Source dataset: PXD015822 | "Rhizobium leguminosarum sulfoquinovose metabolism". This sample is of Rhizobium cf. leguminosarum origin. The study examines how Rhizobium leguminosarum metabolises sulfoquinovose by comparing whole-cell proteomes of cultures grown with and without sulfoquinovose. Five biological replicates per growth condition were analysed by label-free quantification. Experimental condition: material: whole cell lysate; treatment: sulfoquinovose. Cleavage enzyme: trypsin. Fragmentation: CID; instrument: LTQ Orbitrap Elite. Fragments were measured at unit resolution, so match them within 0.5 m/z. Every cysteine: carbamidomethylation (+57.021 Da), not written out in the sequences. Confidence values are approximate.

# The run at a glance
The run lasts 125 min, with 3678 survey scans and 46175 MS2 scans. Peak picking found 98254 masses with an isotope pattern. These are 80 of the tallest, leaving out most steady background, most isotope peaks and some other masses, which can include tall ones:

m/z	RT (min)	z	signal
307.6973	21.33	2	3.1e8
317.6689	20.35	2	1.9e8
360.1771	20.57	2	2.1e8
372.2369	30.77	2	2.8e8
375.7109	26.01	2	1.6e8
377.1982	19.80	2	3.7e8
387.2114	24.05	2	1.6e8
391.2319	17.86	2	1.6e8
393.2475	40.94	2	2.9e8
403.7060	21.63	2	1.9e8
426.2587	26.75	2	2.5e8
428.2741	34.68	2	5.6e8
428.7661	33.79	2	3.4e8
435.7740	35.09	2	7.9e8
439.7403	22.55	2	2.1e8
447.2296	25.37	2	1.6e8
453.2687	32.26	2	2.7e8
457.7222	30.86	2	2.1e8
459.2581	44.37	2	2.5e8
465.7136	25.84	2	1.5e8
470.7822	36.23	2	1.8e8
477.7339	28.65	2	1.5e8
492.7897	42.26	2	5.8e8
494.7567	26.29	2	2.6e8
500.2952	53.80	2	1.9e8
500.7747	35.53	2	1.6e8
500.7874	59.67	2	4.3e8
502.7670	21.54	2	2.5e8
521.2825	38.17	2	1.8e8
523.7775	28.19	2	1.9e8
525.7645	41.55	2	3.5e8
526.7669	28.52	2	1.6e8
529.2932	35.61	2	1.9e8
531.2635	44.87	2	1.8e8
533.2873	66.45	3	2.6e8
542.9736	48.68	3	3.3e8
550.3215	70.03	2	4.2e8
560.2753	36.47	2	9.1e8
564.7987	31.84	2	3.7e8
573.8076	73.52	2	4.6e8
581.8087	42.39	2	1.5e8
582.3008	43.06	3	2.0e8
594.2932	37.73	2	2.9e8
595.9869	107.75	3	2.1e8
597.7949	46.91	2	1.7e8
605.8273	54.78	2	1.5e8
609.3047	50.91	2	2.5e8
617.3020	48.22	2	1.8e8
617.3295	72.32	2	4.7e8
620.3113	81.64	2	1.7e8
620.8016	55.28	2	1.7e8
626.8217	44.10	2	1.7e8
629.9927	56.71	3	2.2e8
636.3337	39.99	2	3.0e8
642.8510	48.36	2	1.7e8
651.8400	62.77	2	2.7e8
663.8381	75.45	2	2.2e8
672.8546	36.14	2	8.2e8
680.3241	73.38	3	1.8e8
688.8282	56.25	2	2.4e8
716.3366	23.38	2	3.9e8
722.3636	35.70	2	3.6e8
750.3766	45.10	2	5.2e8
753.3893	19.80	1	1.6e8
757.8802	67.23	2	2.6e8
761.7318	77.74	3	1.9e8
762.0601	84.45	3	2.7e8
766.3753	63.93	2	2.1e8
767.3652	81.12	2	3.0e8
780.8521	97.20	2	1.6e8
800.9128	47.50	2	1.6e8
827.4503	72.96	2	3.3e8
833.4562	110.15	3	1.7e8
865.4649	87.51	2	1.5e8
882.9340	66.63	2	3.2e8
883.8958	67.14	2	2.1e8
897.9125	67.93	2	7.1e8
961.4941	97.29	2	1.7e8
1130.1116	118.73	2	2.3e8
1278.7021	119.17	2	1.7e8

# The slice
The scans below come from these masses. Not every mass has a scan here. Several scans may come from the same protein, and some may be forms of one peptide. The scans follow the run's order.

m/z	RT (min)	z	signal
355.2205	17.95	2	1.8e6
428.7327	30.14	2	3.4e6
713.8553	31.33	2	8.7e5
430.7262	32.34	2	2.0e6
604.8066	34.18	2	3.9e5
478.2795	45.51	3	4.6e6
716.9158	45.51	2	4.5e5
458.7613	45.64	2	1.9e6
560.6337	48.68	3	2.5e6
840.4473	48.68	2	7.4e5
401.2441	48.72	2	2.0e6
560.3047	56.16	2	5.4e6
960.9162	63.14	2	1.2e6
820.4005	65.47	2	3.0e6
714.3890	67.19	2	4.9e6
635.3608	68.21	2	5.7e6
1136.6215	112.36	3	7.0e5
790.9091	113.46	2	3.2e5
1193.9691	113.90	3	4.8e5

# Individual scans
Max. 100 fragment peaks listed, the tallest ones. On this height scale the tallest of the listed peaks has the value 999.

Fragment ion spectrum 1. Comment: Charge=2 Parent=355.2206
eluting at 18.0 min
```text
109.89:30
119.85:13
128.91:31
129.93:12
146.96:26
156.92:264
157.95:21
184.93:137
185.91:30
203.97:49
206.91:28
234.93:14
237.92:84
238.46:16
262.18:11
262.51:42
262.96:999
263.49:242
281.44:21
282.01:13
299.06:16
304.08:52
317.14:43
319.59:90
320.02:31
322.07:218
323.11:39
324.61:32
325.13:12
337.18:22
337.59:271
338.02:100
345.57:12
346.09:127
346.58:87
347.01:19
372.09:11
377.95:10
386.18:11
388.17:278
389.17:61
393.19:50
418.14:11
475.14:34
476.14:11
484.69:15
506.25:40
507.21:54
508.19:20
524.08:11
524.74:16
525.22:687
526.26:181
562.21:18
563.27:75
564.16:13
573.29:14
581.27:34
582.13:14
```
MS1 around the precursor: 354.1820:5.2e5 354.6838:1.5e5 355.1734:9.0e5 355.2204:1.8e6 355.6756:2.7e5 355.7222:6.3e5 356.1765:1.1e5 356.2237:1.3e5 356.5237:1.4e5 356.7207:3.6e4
Annotated peaks: 146.96: y1; 156.92: a2; 184.93: b2; 203.97: y2; 262.96: y5++; 304.08: b3-H2O; 317.14: y3; 319.59: y6++; 322.07: b3; 346.09: precursor-H2O++; 388.17: y4; 389.17: y4 isotope; 393.19: b4; 506.25: b5; 507.21: y5-H2O; 525.22: y5; 526.26: y5 isotope; 563.27: b6; 564.16: b6 isotope
Assignment: AIHAIGK (almost certain, 99%)
Source protein: Bifunctional protein PutA (putA, A0A7Y2R0L6, Rhizobium laguerreae)

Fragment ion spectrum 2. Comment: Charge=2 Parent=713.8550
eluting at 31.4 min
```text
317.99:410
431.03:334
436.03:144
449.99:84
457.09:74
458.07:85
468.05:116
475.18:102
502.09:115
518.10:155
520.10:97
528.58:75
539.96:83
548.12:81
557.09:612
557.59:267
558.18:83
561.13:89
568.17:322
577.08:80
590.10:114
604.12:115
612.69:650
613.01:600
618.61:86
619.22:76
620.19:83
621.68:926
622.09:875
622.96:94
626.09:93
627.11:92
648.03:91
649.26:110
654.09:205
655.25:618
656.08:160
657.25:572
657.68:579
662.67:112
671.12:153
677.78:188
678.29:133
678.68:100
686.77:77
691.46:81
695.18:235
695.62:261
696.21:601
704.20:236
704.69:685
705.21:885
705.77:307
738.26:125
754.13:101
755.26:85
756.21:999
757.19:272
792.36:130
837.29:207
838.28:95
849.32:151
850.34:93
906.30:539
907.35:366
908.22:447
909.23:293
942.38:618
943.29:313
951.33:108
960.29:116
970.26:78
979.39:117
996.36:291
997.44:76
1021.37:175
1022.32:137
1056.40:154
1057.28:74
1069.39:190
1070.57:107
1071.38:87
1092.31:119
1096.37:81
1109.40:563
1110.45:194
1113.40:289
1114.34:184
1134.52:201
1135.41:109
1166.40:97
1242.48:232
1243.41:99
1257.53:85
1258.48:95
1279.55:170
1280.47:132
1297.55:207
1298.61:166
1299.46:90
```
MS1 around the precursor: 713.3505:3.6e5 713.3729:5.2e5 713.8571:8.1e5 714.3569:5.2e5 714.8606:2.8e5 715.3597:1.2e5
Annotated peaks: 317.99: y4; 431.03: y5; 457.09: a5; 468.05: b5-NH3; 528.58: y10++; 557.09: y11++; 568.17: y6; 621.68: y12++; 654.09: b6-NH3; 655.25: y7; 656.08: y7 isotope; 657.68: y13++; 671.12: b6; 705.21: precursor-H2O++; 738.26: y8-H2O; 754.13: b7-H2O; 756.21: y8; 757.19: y8 isotope; 942.38: y9; 943.29: y9 isotope; 996.36: b9; 997.44: b9 isotope; 1056.40: y10; 1057.28: y10 isotope; 1096.37: y11-NH3; 1109.40: b10; 1110.45: b10 isotope; 1113.40: y11; 1114.34: y11 isotope; 1166.40: b11; 1242.48: y12; 1243.41: y12 isotope
Assignment: IAEGNWTSHIGGGK (almost certain, 99%)
Source protein: Bifunctional protein PutA (putA, A0A7Y2R0L6, Rhizobium laguerreae)

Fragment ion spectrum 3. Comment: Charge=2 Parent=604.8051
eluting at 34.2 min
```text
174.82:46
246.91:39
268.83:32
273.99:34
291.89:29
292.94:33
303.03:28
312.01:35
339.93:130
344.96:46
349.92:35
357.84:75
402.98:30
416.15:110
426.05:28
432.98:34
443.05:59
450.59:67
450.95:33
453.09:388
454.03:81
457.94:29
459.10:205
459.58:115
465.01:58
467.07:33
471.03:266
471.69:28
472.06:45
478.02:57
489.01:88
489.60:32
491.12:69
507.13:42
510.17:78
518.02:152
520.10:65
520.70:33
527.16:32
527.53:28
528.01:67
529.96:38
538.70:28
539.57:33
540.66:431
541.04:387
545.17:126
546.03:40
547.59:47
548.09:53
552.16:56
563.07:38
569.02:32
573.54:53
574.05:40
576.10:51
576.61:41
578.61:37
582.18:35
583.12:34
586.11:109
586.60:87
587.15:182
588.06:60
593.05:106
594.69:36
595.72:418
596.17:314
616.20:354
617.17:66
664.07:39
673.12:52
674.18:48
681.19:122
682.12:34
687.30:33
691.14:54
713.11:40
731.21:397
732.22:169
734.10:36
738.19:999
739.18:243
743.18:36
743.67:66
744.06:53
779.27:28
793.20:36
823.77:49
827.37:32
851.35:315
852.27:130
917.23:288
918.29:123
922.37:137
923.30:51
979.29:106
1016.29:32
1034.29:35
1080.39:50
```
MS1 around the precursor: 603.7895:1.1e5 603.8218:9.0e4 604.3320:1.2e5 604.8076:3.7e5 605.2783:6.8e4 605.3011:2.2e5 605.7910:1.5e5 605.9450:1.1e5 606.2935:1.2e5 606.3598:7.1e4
Annotated peaks: 273.99: b3-H2O; 291.89: b3; 303.03: y2; 416.15: y3; 459.10: y7++; 478.02: b4; 527.16: y4-H2O; 540.66: y8++; 545.17: y4; 546.03: y4 isotope; 593.05: b5; 595.72: precursor-H2O++; 616.20: y5; 617.17: y5 isotope; 664.07: b6; 731.21: y6; 732.22: y6 isotope; 793.20: b7; 917.23: y7; 918.29: y7 isotope; 1016.29: b9-H2O; 1034.29: b9; 1080.39: y8
Assignment: GAYWDAEIKR (almost certain, 99%)
Source protein: Bifunctional protein PutA (putA, A0A7Y2R0L6, Rhizobium laguerreae)

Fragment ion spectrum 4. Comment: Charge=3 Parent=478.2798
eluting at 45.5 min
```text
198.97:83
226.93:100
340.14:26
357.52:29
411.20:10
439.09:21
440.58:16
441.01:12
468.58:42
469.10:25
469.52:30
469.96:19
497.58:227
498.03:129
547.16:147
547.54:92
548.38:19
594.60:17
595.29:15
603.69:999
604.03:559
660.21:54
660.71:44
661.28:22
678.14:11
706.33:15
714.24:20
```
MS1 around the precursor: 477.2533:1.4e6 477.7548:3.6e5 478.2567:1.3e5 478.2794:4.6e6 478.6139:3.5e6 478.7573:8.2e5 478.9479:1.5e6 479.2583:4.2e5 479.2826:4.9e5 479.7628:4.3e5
Annotated peaks: 198.97: a2; 226.93: b2; 340.14: b3; 439.09: b4; 497.58: y9++; 547.16: y10++; 603.69: y11++; 660.21: y12++
Assignment: ILLVPQTEGGLHR (more likely than not, 80%); alternatively something else (less likely, 20%)
Source protein: a variant or close relative of Bifunctional protein PutA (putA, A0A7Y2R0L6, Rhizobium laguerreae), if the peptide is right

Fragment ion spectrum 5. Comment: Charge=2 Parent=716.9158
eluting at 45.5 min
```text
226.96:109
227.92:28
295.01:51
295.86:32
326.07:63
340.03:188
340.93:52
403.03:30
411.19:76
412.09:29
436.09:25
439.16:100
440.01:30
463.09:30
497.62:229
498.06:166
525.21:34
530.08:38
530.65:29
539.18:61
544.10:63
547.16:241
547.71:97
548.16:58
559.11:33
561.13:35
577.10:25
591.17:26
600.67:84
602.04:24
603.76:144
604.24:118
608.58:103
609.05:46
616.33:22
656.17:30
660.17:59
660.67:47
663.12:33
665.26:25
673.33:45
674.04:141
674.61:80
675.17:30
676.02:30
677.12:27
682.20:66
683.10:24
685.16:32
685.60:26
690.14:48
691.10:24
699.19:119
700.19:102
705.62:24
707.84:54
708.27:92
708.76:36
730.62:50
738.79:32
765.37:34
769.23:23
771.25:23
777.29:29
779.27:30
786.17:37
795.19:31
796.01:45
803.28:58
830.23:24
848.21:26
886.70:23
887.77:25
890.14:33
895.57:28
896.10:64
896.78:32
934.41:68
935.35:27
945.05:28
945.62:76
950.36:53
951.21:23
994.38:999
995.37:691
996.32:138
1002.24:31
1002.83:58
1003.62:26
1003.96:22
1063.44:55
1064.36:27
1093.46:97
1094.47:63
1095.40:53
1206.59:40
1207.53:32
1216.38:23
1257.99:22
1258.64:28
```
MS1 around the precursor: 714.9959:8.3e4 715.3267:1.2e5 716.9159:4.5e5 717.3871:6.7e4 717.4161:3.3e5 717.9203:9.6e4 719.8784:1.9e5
Annotated peaks: 226.96: b2; 295.01: y2-NH3; 340.03: b3; 411.19: a4; 439.16: b4; 440.01: b4 isotope; 497.62: y9++; 539.18: y5; 547.16: y10++; 603.76: y11++; 765.37: b7; 769.23: y7; 934.41: b9-NH3; 935.35: b9-NH3 isotope; 994.38: y9; 995.37: y9 isotope; 1093.46: y10; 1094.47: y10 isotope; 1206.59: y11; 1207.53: y11 isotope; 1258.64: b12
Assignment: ILLVPQTEGGLHR (highly likely, 90%)
Source protein: a variant or close relative of Bifunctional protein PutA (putA, A0A7Y2R0L6, Rhizobium laguerreae)

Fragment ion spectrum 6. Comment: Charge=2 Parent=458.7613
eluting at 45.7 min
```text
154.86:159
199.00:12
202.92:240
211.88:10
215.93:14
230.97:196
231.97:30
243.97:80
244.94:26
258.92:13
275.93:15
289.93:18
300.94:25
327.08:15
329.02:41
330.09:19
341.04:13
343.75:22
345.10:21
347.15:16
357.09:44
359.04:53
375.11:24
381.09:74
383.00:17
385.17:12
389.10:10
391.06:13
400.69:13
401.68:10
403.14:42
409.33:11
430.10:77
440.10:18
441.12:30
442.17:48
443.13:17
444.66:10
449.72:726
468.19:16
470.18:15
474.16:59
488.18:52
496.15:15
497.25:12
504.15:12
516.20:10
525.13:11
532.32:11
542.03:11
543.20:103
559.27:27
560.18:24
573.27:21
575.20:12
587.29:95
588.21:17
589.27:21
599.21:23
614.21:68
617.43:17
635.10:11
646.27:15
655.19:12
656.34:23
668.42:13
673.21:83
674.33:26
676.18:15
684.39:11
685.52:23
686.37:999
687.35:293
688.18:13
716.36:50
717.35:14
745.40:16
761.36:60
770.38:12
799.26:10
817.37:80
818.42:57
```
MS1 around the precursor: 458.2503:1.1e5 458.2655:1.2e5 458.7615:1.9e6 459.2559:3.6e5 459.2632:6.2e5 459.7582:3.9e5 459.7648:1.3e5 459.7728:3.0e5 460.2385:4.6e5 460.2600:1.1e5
Annotated peaks: 202.92: a2; 230.97: b2; 243.97: y2; 343.75: y6++; 357.09: y3; 449.72: precursor-H2O++; 560.18: b5; 599.21: y5; 673.21: b6; 674.33: b6 isotope; 686.37: y6; 687.35: y6 isotope; 817.37: y7
Assignment: VMSELLPK (almost certain, 99%)
Source protein: Bifunctional protein PutA (putA, A0A7Y2R0L6, Rhizobium laguerreae)

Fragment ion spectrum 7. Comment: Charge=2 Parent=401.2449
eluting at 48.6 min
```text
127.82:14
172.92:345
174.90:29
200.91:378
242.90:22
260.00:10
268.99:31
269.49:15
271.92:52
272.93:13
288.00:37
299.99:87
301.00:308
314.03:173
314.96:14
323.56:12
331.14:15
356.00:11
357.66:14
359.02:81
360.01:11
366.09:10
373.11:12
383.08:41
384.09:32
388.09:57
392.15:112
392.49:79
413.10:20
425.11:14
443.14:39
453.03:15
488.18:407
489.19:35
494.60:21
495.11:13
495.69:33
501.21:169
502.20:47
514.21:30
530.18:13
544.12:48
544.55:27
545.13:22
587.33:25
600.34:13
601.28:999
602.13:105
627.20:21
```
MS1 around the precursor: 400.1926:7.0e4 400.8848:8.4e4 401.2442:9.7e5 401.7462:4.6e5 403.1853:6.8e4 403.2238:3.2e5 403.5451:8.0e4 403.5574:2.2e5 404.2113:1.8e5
Annotated peaks: 172.92: a2; 174.90: y1; 200.91: b2; 288.00: y2; 301.00: y5++; 314.03: b3; 359.02: y3; 360.01: y3 isotope; 392.15: precursor-H2O++; 443.14: b4; 488.18: y4; 489.19: y4 isotope; 514.21: b5; 601.28: y5; 602.13: y5 isotope; 627.20: b6
Assignment: SLIEALR (more likely than not, 65%); alternatively SLLEAIR (less likely, 30%)
Source protein: Bifunctional protein PutA (putA, A0A7Y2R0L6, Rhizobium laguerreae)

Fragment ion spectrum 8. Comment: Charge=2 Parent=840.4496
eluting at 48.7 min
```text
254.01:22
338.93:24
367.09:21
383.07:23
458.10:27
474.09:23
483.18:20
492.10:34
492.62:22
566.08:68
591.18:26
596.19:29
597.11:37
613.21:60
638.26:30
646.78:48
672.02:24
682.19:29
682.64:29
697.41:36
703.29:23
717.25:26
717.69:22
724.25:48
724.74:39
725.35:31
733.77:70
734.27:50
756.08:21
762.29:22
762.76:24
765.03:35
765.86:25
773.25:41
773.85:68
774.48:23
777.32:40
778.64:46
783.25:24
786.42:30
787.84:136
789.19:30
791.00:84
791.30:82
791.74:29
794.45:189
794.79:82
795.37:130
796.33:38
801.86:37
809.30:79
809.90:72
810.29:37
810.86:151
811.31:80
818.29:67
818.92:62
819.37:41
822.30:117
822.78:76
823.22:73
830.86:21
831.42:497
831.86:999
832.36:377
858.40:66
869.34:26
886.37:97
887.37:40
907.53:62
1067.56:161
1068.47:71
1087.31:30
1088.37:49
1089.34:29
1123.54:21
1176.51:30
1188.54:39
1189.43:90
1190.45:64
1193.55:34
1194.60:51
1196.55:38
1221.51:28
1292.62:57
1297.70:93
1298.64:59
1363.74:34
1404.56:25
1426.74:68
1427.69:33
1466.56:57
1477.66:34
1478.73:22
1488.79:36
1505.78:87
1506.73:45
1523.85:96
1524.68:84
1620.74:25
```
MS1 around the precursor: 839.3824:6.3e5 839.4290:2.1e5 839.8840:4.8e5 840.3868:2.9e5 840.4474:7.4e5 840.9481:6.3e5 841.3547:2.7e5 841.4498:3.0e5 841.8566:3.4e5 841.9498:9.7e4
Annotated peaks: 596.19: b5-NH3; 613.21: b5; 697.41: y7; 773.25: b6; 794.45: y8; 831.86: precursor-H2O++; 858.40: a7; 869.34: b7-NH3; 886.37: b7; 887.37: b7 isotope; 907.53: y9; 1067.56: y10; 1068.47: y10 isotope; 1176.51: b10-NH3; 1193.55: b10; 1196.55: y11; 1292.62: b11; 1297.70: y12; 1298.64: y12 isotope; 1363.74: b12; 1426.74: y13; 1427.69: y13 isotope; 1488.79: b14-NH3; 1505.78: b14; 1523.85: y14; 1524.68: y14 isotope
Assignment: RPETECLPPLVAAAR (almost certain, 99%)
Source protein: Bifunctional protein PutA (putA, A0A7Y2R0L6, Rhizobium laguerreae)

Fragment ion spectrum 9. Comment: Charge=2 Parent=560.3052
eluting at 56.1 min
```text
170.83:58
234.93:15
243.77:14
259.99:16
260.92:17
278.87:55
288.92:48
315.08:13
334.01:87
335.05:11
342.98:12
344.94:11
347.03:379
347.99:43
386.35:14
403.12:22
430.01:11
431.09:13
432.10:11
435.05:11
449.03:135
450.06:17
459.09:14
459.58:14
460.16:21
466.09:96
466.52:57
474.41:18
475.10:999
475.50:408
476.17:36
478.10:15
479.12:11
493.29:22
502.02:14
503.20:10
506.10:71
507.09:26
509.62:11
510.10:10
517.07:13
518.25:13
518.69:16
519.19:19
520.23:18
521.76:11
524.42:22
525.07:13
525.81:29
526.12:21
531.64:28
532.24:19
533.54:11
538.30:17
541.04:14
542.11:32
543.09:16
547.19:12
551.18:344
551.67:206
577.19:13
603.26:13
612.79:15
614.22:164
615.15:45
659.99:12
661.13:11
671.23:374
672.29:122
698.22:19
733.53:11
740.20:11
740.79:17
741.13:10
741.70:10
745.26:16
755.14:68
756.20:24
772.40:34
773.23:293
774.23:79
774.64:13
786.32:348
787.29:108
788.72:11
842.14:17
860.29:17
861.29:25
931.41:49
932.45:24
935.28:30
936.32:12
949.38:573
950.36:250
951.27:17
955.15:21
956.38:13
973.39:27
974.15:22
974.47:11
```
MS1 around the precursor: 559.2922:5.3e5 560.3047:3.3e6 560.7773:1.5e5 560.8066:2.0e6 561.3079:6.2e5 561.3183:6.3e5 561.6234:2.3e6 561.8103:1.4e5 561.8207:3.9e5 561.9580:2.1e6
Annotated peaks: 170.83: b2; 334.01: b3; 347.03: y3; 449.03: b4; 450.06: b4 isotope; 460.16: y4; 466.09: y9-H2O++; 475.10: y9++; 506.10: b5; 507.09: b5 isotope; 531.64: y10++; 551.18: precursor-H2O++; 614.22: y6; 615.15: y6 isotope; 671.23: y7; 672.29: y7 isotope; 755.14: b8-H2O; 756.20: b8-H2O isotope; 773.23: b8; 774.23: b8 isotope; 786.32: y8; 787.29: y8 isotope; 931.41: y9-H2O; 932.45: y9-H2O isotope; 949.38: y9; 950.36: y9 isotope; 973.39: b10
Assignment: GIYDGPGISIK (almost certain, 99%)
Source protein: Bifunctional protein PutA (putA, A0A7Y2R0L6, Rhizobium laguerreae)

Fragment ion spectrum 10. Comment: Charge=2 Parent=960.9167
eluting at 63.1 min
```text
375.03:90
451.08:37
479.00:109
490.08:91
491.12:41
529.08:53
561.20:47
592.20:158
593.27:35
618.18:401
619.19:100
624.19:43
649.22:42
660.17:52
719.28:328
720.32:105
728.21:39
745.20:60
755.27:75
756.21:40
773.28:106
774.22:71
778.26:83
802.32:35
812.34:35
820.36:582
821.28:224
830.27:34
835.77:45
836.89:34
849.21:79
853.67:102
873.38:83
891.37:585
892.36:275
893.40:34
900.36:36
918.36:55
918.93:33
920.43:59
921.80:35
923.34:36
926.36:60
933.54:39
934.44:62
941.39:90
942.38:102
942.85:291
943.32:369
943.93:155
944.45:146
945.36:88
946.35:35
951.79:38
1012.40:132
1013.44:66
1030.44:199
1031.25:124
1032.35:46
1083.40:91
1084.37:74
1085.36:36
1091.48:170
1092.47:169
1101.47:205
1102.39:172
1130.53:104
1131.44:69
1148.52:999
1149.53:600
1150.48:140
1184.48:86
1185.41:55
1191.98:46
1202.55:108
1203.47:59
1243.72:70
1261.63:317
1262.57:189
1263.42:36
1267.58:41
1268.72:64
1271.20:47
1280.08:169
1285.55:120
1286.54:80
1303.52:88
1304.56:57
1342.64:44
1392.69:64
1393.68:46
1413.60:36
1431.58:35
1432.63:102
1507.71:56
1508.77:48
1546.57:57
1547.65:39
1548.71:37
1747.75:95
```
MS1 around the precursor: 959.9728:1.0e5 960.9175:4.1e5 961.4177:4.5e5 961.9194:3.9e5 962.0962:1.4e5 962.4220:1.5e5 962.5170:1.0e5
Annotated peaks: 490.08: y4; 529.08: b4; 561.20: y5; 618.18: y6; 619.19: y6 isotope; 660.17: b5; 719.28: y7; 720.32: y7 isotope; 755.27: b6-H2O; 756.21: b6-H2O isotope; 773.28: b6; 812.34: b7-H2O; 820.36: y8; 821.28: y8 isotope; 830.27: b7; 873.38: y9-H2O; 891.37: y9; 892.36: y9 isotope; 941.39: b8-H2O; 942.38: b8-NH3; 1012.40: b9-H2O; 1013.44: b9-H2O isotope; 1030.44: b9; 1031.25: b9 isotope; 1083.40: b10-H2O; 1084.37: b10-H2O isotope; 1091.48: y11; 1101.47: b10; 1102.39: b10 isotope; 1130.53: y12-H2O; 1148.52: y12; 1149.53: y12 isotope; 1184.48: b11-H2O; 1185.41: b11-H2O isotope; 1202.55: b11; 1203.47: b11 isotope; 1261.63: y13; 1262.57: y13 isotope; 1285.55: b12-H2O; 1286.54: b12-H2O isotope; 1303.52: b12; 1304.56: b12 isotope; 1342.64: b13-H2O; 1392.69: y14; 1393.68: y14 isotope; 1413.60: b14-H2O; 1431.58: b14; 1507.71: y15; 1508.77: y15 isotope; 1546.57: b15; 1547.65: b15 isotope
Assignment: YSYDMLGEAATTGADAER (almost certain, 99%)
Source protein: a variant or close relative of Bifunctional protein PutA (putA, A0A7Y2R0L6, Rhizobium laguerreae)

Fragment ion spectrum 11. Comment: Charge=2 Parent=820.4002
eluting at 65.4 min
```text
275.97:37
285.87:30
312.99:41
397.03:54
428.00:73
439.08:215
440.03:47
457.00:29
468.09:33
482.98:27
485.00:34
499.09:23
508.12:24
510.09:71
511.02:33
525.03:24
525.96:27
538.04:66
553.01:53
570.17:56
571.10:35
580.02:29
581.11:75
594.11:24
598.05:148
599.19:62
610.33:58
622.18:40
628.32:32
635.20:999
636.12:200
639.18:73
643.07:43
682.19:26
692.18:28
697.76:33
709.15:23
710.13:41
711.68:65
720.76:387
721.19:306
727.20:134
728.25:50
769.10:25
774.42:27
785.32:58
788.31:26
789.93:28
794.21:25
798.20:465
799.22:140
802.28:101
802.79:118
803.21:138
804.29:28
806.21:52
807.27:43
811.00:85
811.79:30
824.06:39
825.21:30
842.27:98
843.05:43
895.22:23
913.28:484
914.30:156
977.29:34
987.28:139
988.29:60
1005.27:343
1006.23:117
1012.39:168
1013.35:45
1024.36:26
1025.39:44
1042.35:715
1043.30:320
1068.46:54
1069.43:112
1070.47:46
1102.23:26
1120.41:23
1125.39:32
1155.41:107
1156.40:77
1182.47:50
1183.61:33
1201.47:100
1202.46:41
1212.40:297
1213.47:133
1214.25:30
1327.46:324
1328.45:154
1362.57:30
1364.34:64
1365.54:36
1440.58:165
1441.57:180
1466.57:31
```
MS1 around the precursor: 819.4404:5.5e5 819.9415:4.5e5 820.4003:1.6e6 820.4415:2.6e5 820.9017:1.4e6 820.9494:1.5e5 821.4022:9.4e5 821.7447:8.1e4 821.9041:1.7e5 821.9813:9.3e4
Annotated peaks: 275.97: y2; 312.99: b3; 428.00: b4; 439.08: y3; 440.03: y3 isotope; 468.09: b5-NH3; 485.00: b5; 570.17: a6; 581.11: b6-NH3; 598.05: b6; 599.19: b6 isotope; 635.20: y5; 636.12: y5 isotope; 709.15: b7-H2O; 710.13: b7-NH3; 720.76: y12++; 727.20: b7; 728.25: b7 isotope; 798.20: y6; 799.22: y6 isotope; 842.27: b8; 895.22: y7-H2O; 913.28: y7; 914.30: y7 isotope; 977.29: a9; 987.28: b9-H2O; 1005.27: b9; 1006.23: b9 isotope; 1024.36: y8-H2O; 1025.39: y8-NH3; 1042.35: y8; 1043.30: y8 isotope; 1155.41: y9; 1156.40: y9 isotope; 1201.47: b11; 1202.46: b11 isotope; 1212.40: y10; 1213.47: y10 isotope; 1327.46: y11; 1328.45: y11 isotope; 1440.58: y12; 1441.57: y12 isotope
Assignment: AQLDGLEDYPVYTR (almost certain, 99%)
Source protein: Bifunctional protein PutA (putA, A0A7Y2R0L6, Rhizobium laguerreae)

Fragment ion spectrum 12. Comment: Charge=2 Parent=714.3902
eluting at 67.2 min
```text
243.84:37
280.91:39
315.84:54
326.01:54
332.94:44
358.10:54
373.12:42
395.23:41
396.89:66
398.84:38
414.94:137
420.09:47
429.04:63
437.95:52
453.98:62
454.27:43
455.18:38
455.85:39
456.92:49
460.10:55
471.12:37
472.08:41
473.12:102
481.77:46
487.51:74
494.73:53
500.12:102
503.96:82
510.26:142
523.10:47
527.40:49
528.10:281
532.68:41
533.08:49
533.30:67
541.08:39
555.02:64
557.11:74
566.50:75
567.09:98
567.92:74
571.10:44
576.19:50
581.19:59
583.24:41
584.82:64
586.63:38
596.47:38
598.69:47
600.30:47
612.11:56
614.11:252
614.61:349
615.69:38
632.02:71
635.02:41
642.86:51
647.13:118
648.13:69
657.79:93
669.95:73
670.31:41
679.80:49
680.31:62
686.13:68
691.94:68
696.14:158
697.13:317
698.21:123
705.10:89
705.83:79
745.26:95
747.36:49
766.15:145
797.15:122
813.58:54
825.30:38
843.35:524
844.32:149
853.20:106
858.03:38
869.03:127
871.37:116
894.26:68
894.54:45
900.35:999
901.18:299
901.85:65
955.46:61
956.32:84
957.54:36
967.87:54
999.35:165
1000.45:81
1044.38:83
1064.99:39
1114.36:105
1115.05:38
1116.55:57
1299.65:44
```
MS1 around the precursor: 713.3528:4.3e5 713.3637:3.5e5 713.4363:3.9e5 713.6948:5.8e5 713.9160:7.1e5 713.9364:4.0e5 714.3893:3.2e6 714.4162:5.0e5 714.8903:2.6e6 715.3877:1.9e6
Annotated peaks: 420.09: y4; 429.04: b4; 500.12: a5 or y10++; 510.26: b5-H2O; 528.10: b5; 567.09: b6-H2O; 614.61: y12++; 647.13: y6; 657.79: y13++; 705.10: precursor-H2O++; 825.30: y8-H2O; 843.35: y8; 844.32: y8 isotope; 894.26: b9; 900.35: y9; 901.18: y9 isotope; 999.35: y10; 1000.45: y10 isotope; 1114.36: y11
Assignment: LSIDVGPVINDSAK (almost certain, 99%)
Source protein: a variant or close relative of Bifunctional protein PutA (putA, A0A7Y2R0L6, Rhizobium laguerreae)

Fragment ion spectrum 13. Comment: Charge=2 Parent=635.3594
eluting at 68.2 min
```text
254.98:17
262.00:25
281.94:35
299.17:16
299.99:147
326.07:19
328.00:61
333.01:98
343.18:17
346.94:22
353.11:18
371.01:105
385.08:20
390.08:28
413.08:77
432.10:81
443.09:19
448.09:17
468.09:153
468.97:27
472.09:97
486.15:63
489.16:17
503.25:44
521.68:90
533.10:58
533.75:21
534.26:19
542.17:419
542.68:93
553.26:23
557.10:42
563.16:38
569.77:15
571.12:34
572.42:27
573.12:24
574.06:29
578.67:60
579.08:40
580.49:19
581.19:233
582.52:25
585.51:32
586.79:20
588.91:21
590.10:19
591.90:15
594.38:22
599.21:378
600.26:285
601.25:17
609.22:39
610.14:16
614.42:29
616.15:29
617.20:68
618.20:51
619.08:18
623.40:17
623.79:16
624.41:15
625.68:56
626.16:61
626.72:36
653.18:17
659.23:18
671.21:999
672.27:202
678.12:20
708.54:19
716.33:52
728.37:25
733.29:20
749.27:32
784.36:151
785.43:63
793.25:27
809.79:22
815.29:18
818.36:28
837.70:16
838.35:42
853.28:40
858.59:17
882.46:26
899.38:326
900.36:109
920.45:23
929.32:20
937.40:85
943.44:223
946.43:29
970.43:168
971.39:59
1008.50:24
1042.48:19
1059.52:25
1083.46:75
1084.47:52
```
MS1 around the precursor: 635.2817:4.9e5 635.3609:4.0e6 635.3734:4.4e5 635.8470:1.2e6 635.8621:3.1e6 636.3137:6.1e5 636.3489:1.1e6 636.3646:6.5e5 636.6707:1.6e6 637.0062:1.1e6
Annotated peaks: 262.00: y2; 299.99: b3; 333.01: y3; 371.01: b4; 432.10: y4; 468.09: b5-H2O; 468.97: b5-H2O isotope; 503.25: y5; 542.17: y11++; 581.19: b6-H2O; 599.21: b6; 671.21: y7; 672.27: y7 isotope; 749.27: b8-H2O; 784.36: y8; 785.43: y8 isotope; 838.35: b9; 899.38: y9; 900.36: y9 isotope; 937.40: b10; 970.43: y10; 971.39: y10 isotope; 1008.50: b11; 1083.46: y11; 1084.47: y11 isotope
Assignment: SVLADLPAAVASR (almost certain, 99%)
Source protein: a variant or close relative of Bifunctional protein PutA (putA, A0A7Y2R0L6, Rhizobium laguerreae)

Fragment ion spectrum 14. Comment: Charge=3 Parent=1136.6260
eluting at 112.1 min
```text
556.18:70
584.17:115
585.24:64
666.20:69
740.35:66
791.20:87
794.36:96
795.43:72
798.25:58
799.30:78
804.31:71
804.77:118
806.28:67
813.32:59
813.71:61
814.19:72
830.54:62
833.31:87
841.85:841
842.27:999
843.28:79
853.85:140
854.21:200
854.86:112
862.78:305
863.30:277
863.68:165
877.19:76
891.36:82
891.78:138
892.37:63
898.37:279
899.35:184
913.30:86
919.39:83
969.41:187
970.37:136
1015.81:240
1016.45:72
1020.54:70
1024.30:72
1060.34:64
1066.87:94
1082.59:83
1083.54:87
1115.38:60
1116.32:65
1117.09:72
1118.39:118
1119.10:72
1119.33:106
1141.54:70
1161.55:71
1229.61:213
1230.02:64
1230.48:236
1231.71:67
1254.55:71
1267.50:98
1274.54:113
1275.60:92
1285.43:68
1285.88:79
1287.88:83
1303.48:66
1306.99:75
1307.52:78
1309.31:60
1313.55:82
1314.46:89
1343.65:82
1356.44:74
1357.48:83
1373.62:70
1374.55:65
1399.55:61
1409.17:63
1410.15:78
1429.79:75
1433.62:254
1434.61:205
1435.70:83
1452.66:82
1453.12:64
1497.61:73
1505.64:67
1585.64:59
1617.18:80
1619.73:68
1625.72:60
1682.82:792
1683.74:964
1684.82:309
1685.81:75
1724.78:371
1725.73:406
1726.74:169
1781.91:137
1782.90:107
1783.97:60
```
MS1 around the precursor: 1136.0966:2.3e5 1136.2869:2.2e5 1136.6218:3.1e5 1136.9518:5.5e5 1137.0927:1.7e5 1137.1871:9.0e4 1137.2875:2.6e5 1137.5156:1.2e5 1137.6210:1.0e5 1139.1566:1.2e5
Annotated peaks: 740.35: b15++; 791.20: y7; 804.77: b16-H2O++; 842.27: y15++; 863.30: b17++; 891.78: y16++; 919.39: y8; 1015.81: y18++; 1274.54: y11; 1275.60: y11 isotope; 1303.48: b13-H2O; 1309.31: b25++; 1343.65: b26-H2O++; 1409.17: b27++; 1452.66: b28++; 1617.18: b31++; 1682.82: y15; 1683.74: y15 isotope; 1781.91: y16; 1782.90: y16 isotope
Assignment: KVDQ(deam)LPLPESAAAGTFVPPTIIEIKSLSDLTR (about even, 40%); alternatively something else (about even, 60%)
Source protein: a variant or close relative of Bifunctional protein PutA (putA, A0A7Y2R0L6, Rhizobium laguerreae), if the peptide is right

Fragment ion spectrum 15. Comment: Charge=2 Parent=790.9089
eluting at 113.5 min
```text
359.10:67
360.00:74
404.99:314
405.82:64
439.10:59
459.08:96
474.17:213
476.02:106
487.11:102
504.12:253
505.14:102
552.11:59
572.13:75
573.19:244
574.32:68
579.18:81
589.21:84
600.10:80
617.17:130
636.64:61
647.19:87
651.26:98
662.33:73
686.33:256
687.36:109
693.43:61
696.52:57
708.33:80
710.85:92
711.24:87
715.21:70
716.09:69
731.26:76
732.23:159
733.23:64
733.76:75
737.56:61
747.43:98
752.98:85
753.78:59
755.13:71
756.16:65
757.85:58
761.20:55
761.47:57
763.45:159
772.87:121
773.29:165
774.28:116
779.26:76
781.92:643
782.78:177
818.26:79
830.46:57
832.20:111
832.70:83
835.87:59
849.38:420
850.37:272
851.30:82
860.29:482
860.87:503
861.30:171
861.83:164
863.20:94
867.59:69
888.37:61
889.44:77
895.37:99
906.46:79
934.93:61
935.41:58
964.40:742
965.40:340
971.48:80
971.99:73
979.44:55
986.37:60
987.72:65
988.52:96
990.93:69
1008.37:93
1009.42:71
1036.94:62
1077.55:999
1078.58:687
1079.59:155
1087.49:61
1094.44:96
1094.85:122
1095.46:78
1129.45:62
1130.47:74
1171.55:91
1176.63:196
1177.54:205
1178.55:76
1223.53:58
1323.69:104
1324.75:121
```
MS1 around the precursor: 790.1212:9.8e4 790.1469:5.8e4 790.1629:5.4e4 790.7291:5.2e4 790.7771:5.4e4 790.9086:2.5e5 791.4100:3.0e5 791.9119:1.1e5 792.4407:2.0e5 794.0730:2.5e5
Annotated peaks: 359.10: y3; 404.99: b3; 405.82: b3 isotope; 474.17: y4; 504.12: b4; 505.14: b4 isotope; 573.19: y5; 574.32: y5 isotope; 589.21: a5; 617.17: b5; 662.33: y11++; 686.33: y6; 687.36: y6 isotope; 710.85: y12++; 732.23: b6; 733.23: b6 isotope; 781.92: precursor-H2O++; 849.38: y7; 850.37: y7 isotope; 895.37: b7; 964.40: y8; 965.40: y8 isotope; 1008.37: b8; 1009.42: b8 isotope; 1077.55: y9; 1078.58: y9 isotope; 1176.63: y10; 1323.69: y11
Assignment: CPFVLDYIVDLAR (almost certain, 98%)
Source protein: Bifunctional protein PutA (putA, A0A7Y2R0L6, Rhizobium laguerreae)

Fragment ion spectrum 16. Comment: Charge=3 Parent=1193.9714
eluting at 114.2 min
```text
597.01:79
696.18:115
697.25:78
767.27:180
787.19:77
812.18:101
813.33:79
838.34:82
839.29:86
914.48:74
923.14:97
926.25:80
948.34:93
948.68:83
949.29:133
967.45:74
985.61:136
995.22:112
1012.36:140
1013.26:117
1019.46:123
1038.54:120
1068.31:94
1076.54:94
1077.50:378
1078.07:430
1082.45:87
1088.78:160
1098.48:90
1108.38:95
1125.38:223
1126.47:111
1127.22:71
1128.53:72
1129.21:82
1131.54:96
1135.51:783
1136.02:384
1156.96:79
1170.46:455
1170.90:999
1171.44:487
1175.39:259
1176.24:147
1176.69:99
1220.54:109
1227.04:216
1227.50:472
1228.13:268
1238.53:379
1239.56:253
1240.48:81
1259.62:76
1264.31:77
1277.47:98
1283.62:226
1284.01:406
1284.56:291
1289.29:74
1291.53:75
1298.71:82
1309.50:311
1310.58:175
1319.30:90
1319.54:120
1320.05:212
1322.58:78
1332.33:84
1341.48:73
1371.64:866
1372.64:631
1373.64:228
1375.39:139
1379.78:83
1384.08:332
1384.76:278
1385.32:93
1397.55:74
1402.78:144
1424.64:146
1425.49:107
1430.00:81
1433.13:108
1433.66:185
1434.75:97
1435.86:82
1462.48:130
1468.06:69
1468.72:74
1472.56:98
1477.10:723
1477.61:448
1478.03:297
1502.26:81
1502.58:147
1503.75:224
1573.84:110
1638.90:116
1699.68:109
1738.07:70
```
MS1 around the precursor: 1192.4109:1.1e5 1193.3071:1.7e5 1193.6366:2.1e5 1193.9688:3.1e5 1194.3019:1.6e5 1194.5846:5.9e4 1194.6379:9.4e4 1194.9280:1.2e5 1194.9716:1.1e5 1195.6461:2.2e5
Annotated peaks: 948.68: y9; 1012.36: b10; 1019.46: y10; 1076.54: y11; 1136.02: y23++; 1171.44: y24++; 1228.13: y25++; 1238.53: b12; 1239.56: b12 isotope; 1309.50: b13; 1310.58: b13 isotope; 1384.76: y28++; 1424.64: b14; 1425.49: b14 isotope; 1468.72: y30-H2O++; 1477.61: y30++; 1503.75: b15-H2O
Assignment: ISDPNVSVEALIADPAETVAAMPVIGAAHAQIALPK (highly likely, 90%)
Source protein: a variant or close relative of Bifunctional protein PutA (putA, A0A7Y2R0L6, Rhizobium laguerreae)

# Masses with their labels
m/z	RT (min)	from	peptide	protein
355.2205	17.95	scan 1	AIHAIGK	putA
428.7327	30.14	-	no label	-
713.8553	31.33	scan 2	IAEGNWTSHIGGGK	putA
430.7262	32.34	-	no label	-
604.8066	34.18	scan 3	GAYWDAEIKR	putA
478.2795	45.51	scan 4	ILLVPQTEGGLHR (uncertain)	a variant or close relative of putA, if the peptide is right
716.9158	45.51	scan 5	ILLVPQTEGGLHR	a variant or close relative of putA
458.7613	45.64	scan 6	VMSELLPK	putA
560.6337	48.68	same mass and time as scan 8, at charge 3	RPETECLPPLVAAAR	putA
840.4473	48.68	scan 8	RPETECLPPLVAAAR	putA
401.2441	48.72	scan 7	SLIEALR (I or L uncertain)	putA
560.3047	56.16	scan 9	GIYDGPGISIK	putA
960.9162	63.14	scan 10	YSYDMLGEAATTGADAER	a variant or close relative of putA
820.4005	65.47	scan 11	AQLDGLEDYPVYTR	putA
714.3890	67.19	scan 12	LSIDVGPVINDSAK	a variant or close relative of putA
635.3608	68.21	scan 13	SVLADLPAAVASR	a variant or close relative of putA
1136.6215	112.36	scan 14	KVDQ(deam)LPLPESAAAGTFVPPTIIEIKSLSDLTR (only a guess)	a variant or close relative of putA, if the peptide is right
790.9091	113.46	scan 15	CPFVLDYIVDLAR	putA
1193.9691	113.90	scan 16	ISDPNVSVEALIADPAETVAAMPVIGAAHAQIALPK	a variant or close relative of putA

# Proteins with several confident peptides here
- Scans 1, 2, 3, 5, 6, 7, 8, 9, 10, 11, 12, 13, 15 and 16: 14 peptides of Bifunctional protein PutA (putA, A0A7Y2R0L6, Rhizobium laguerreae) or of its close relatives. Scans 4 and 14 may belong here too.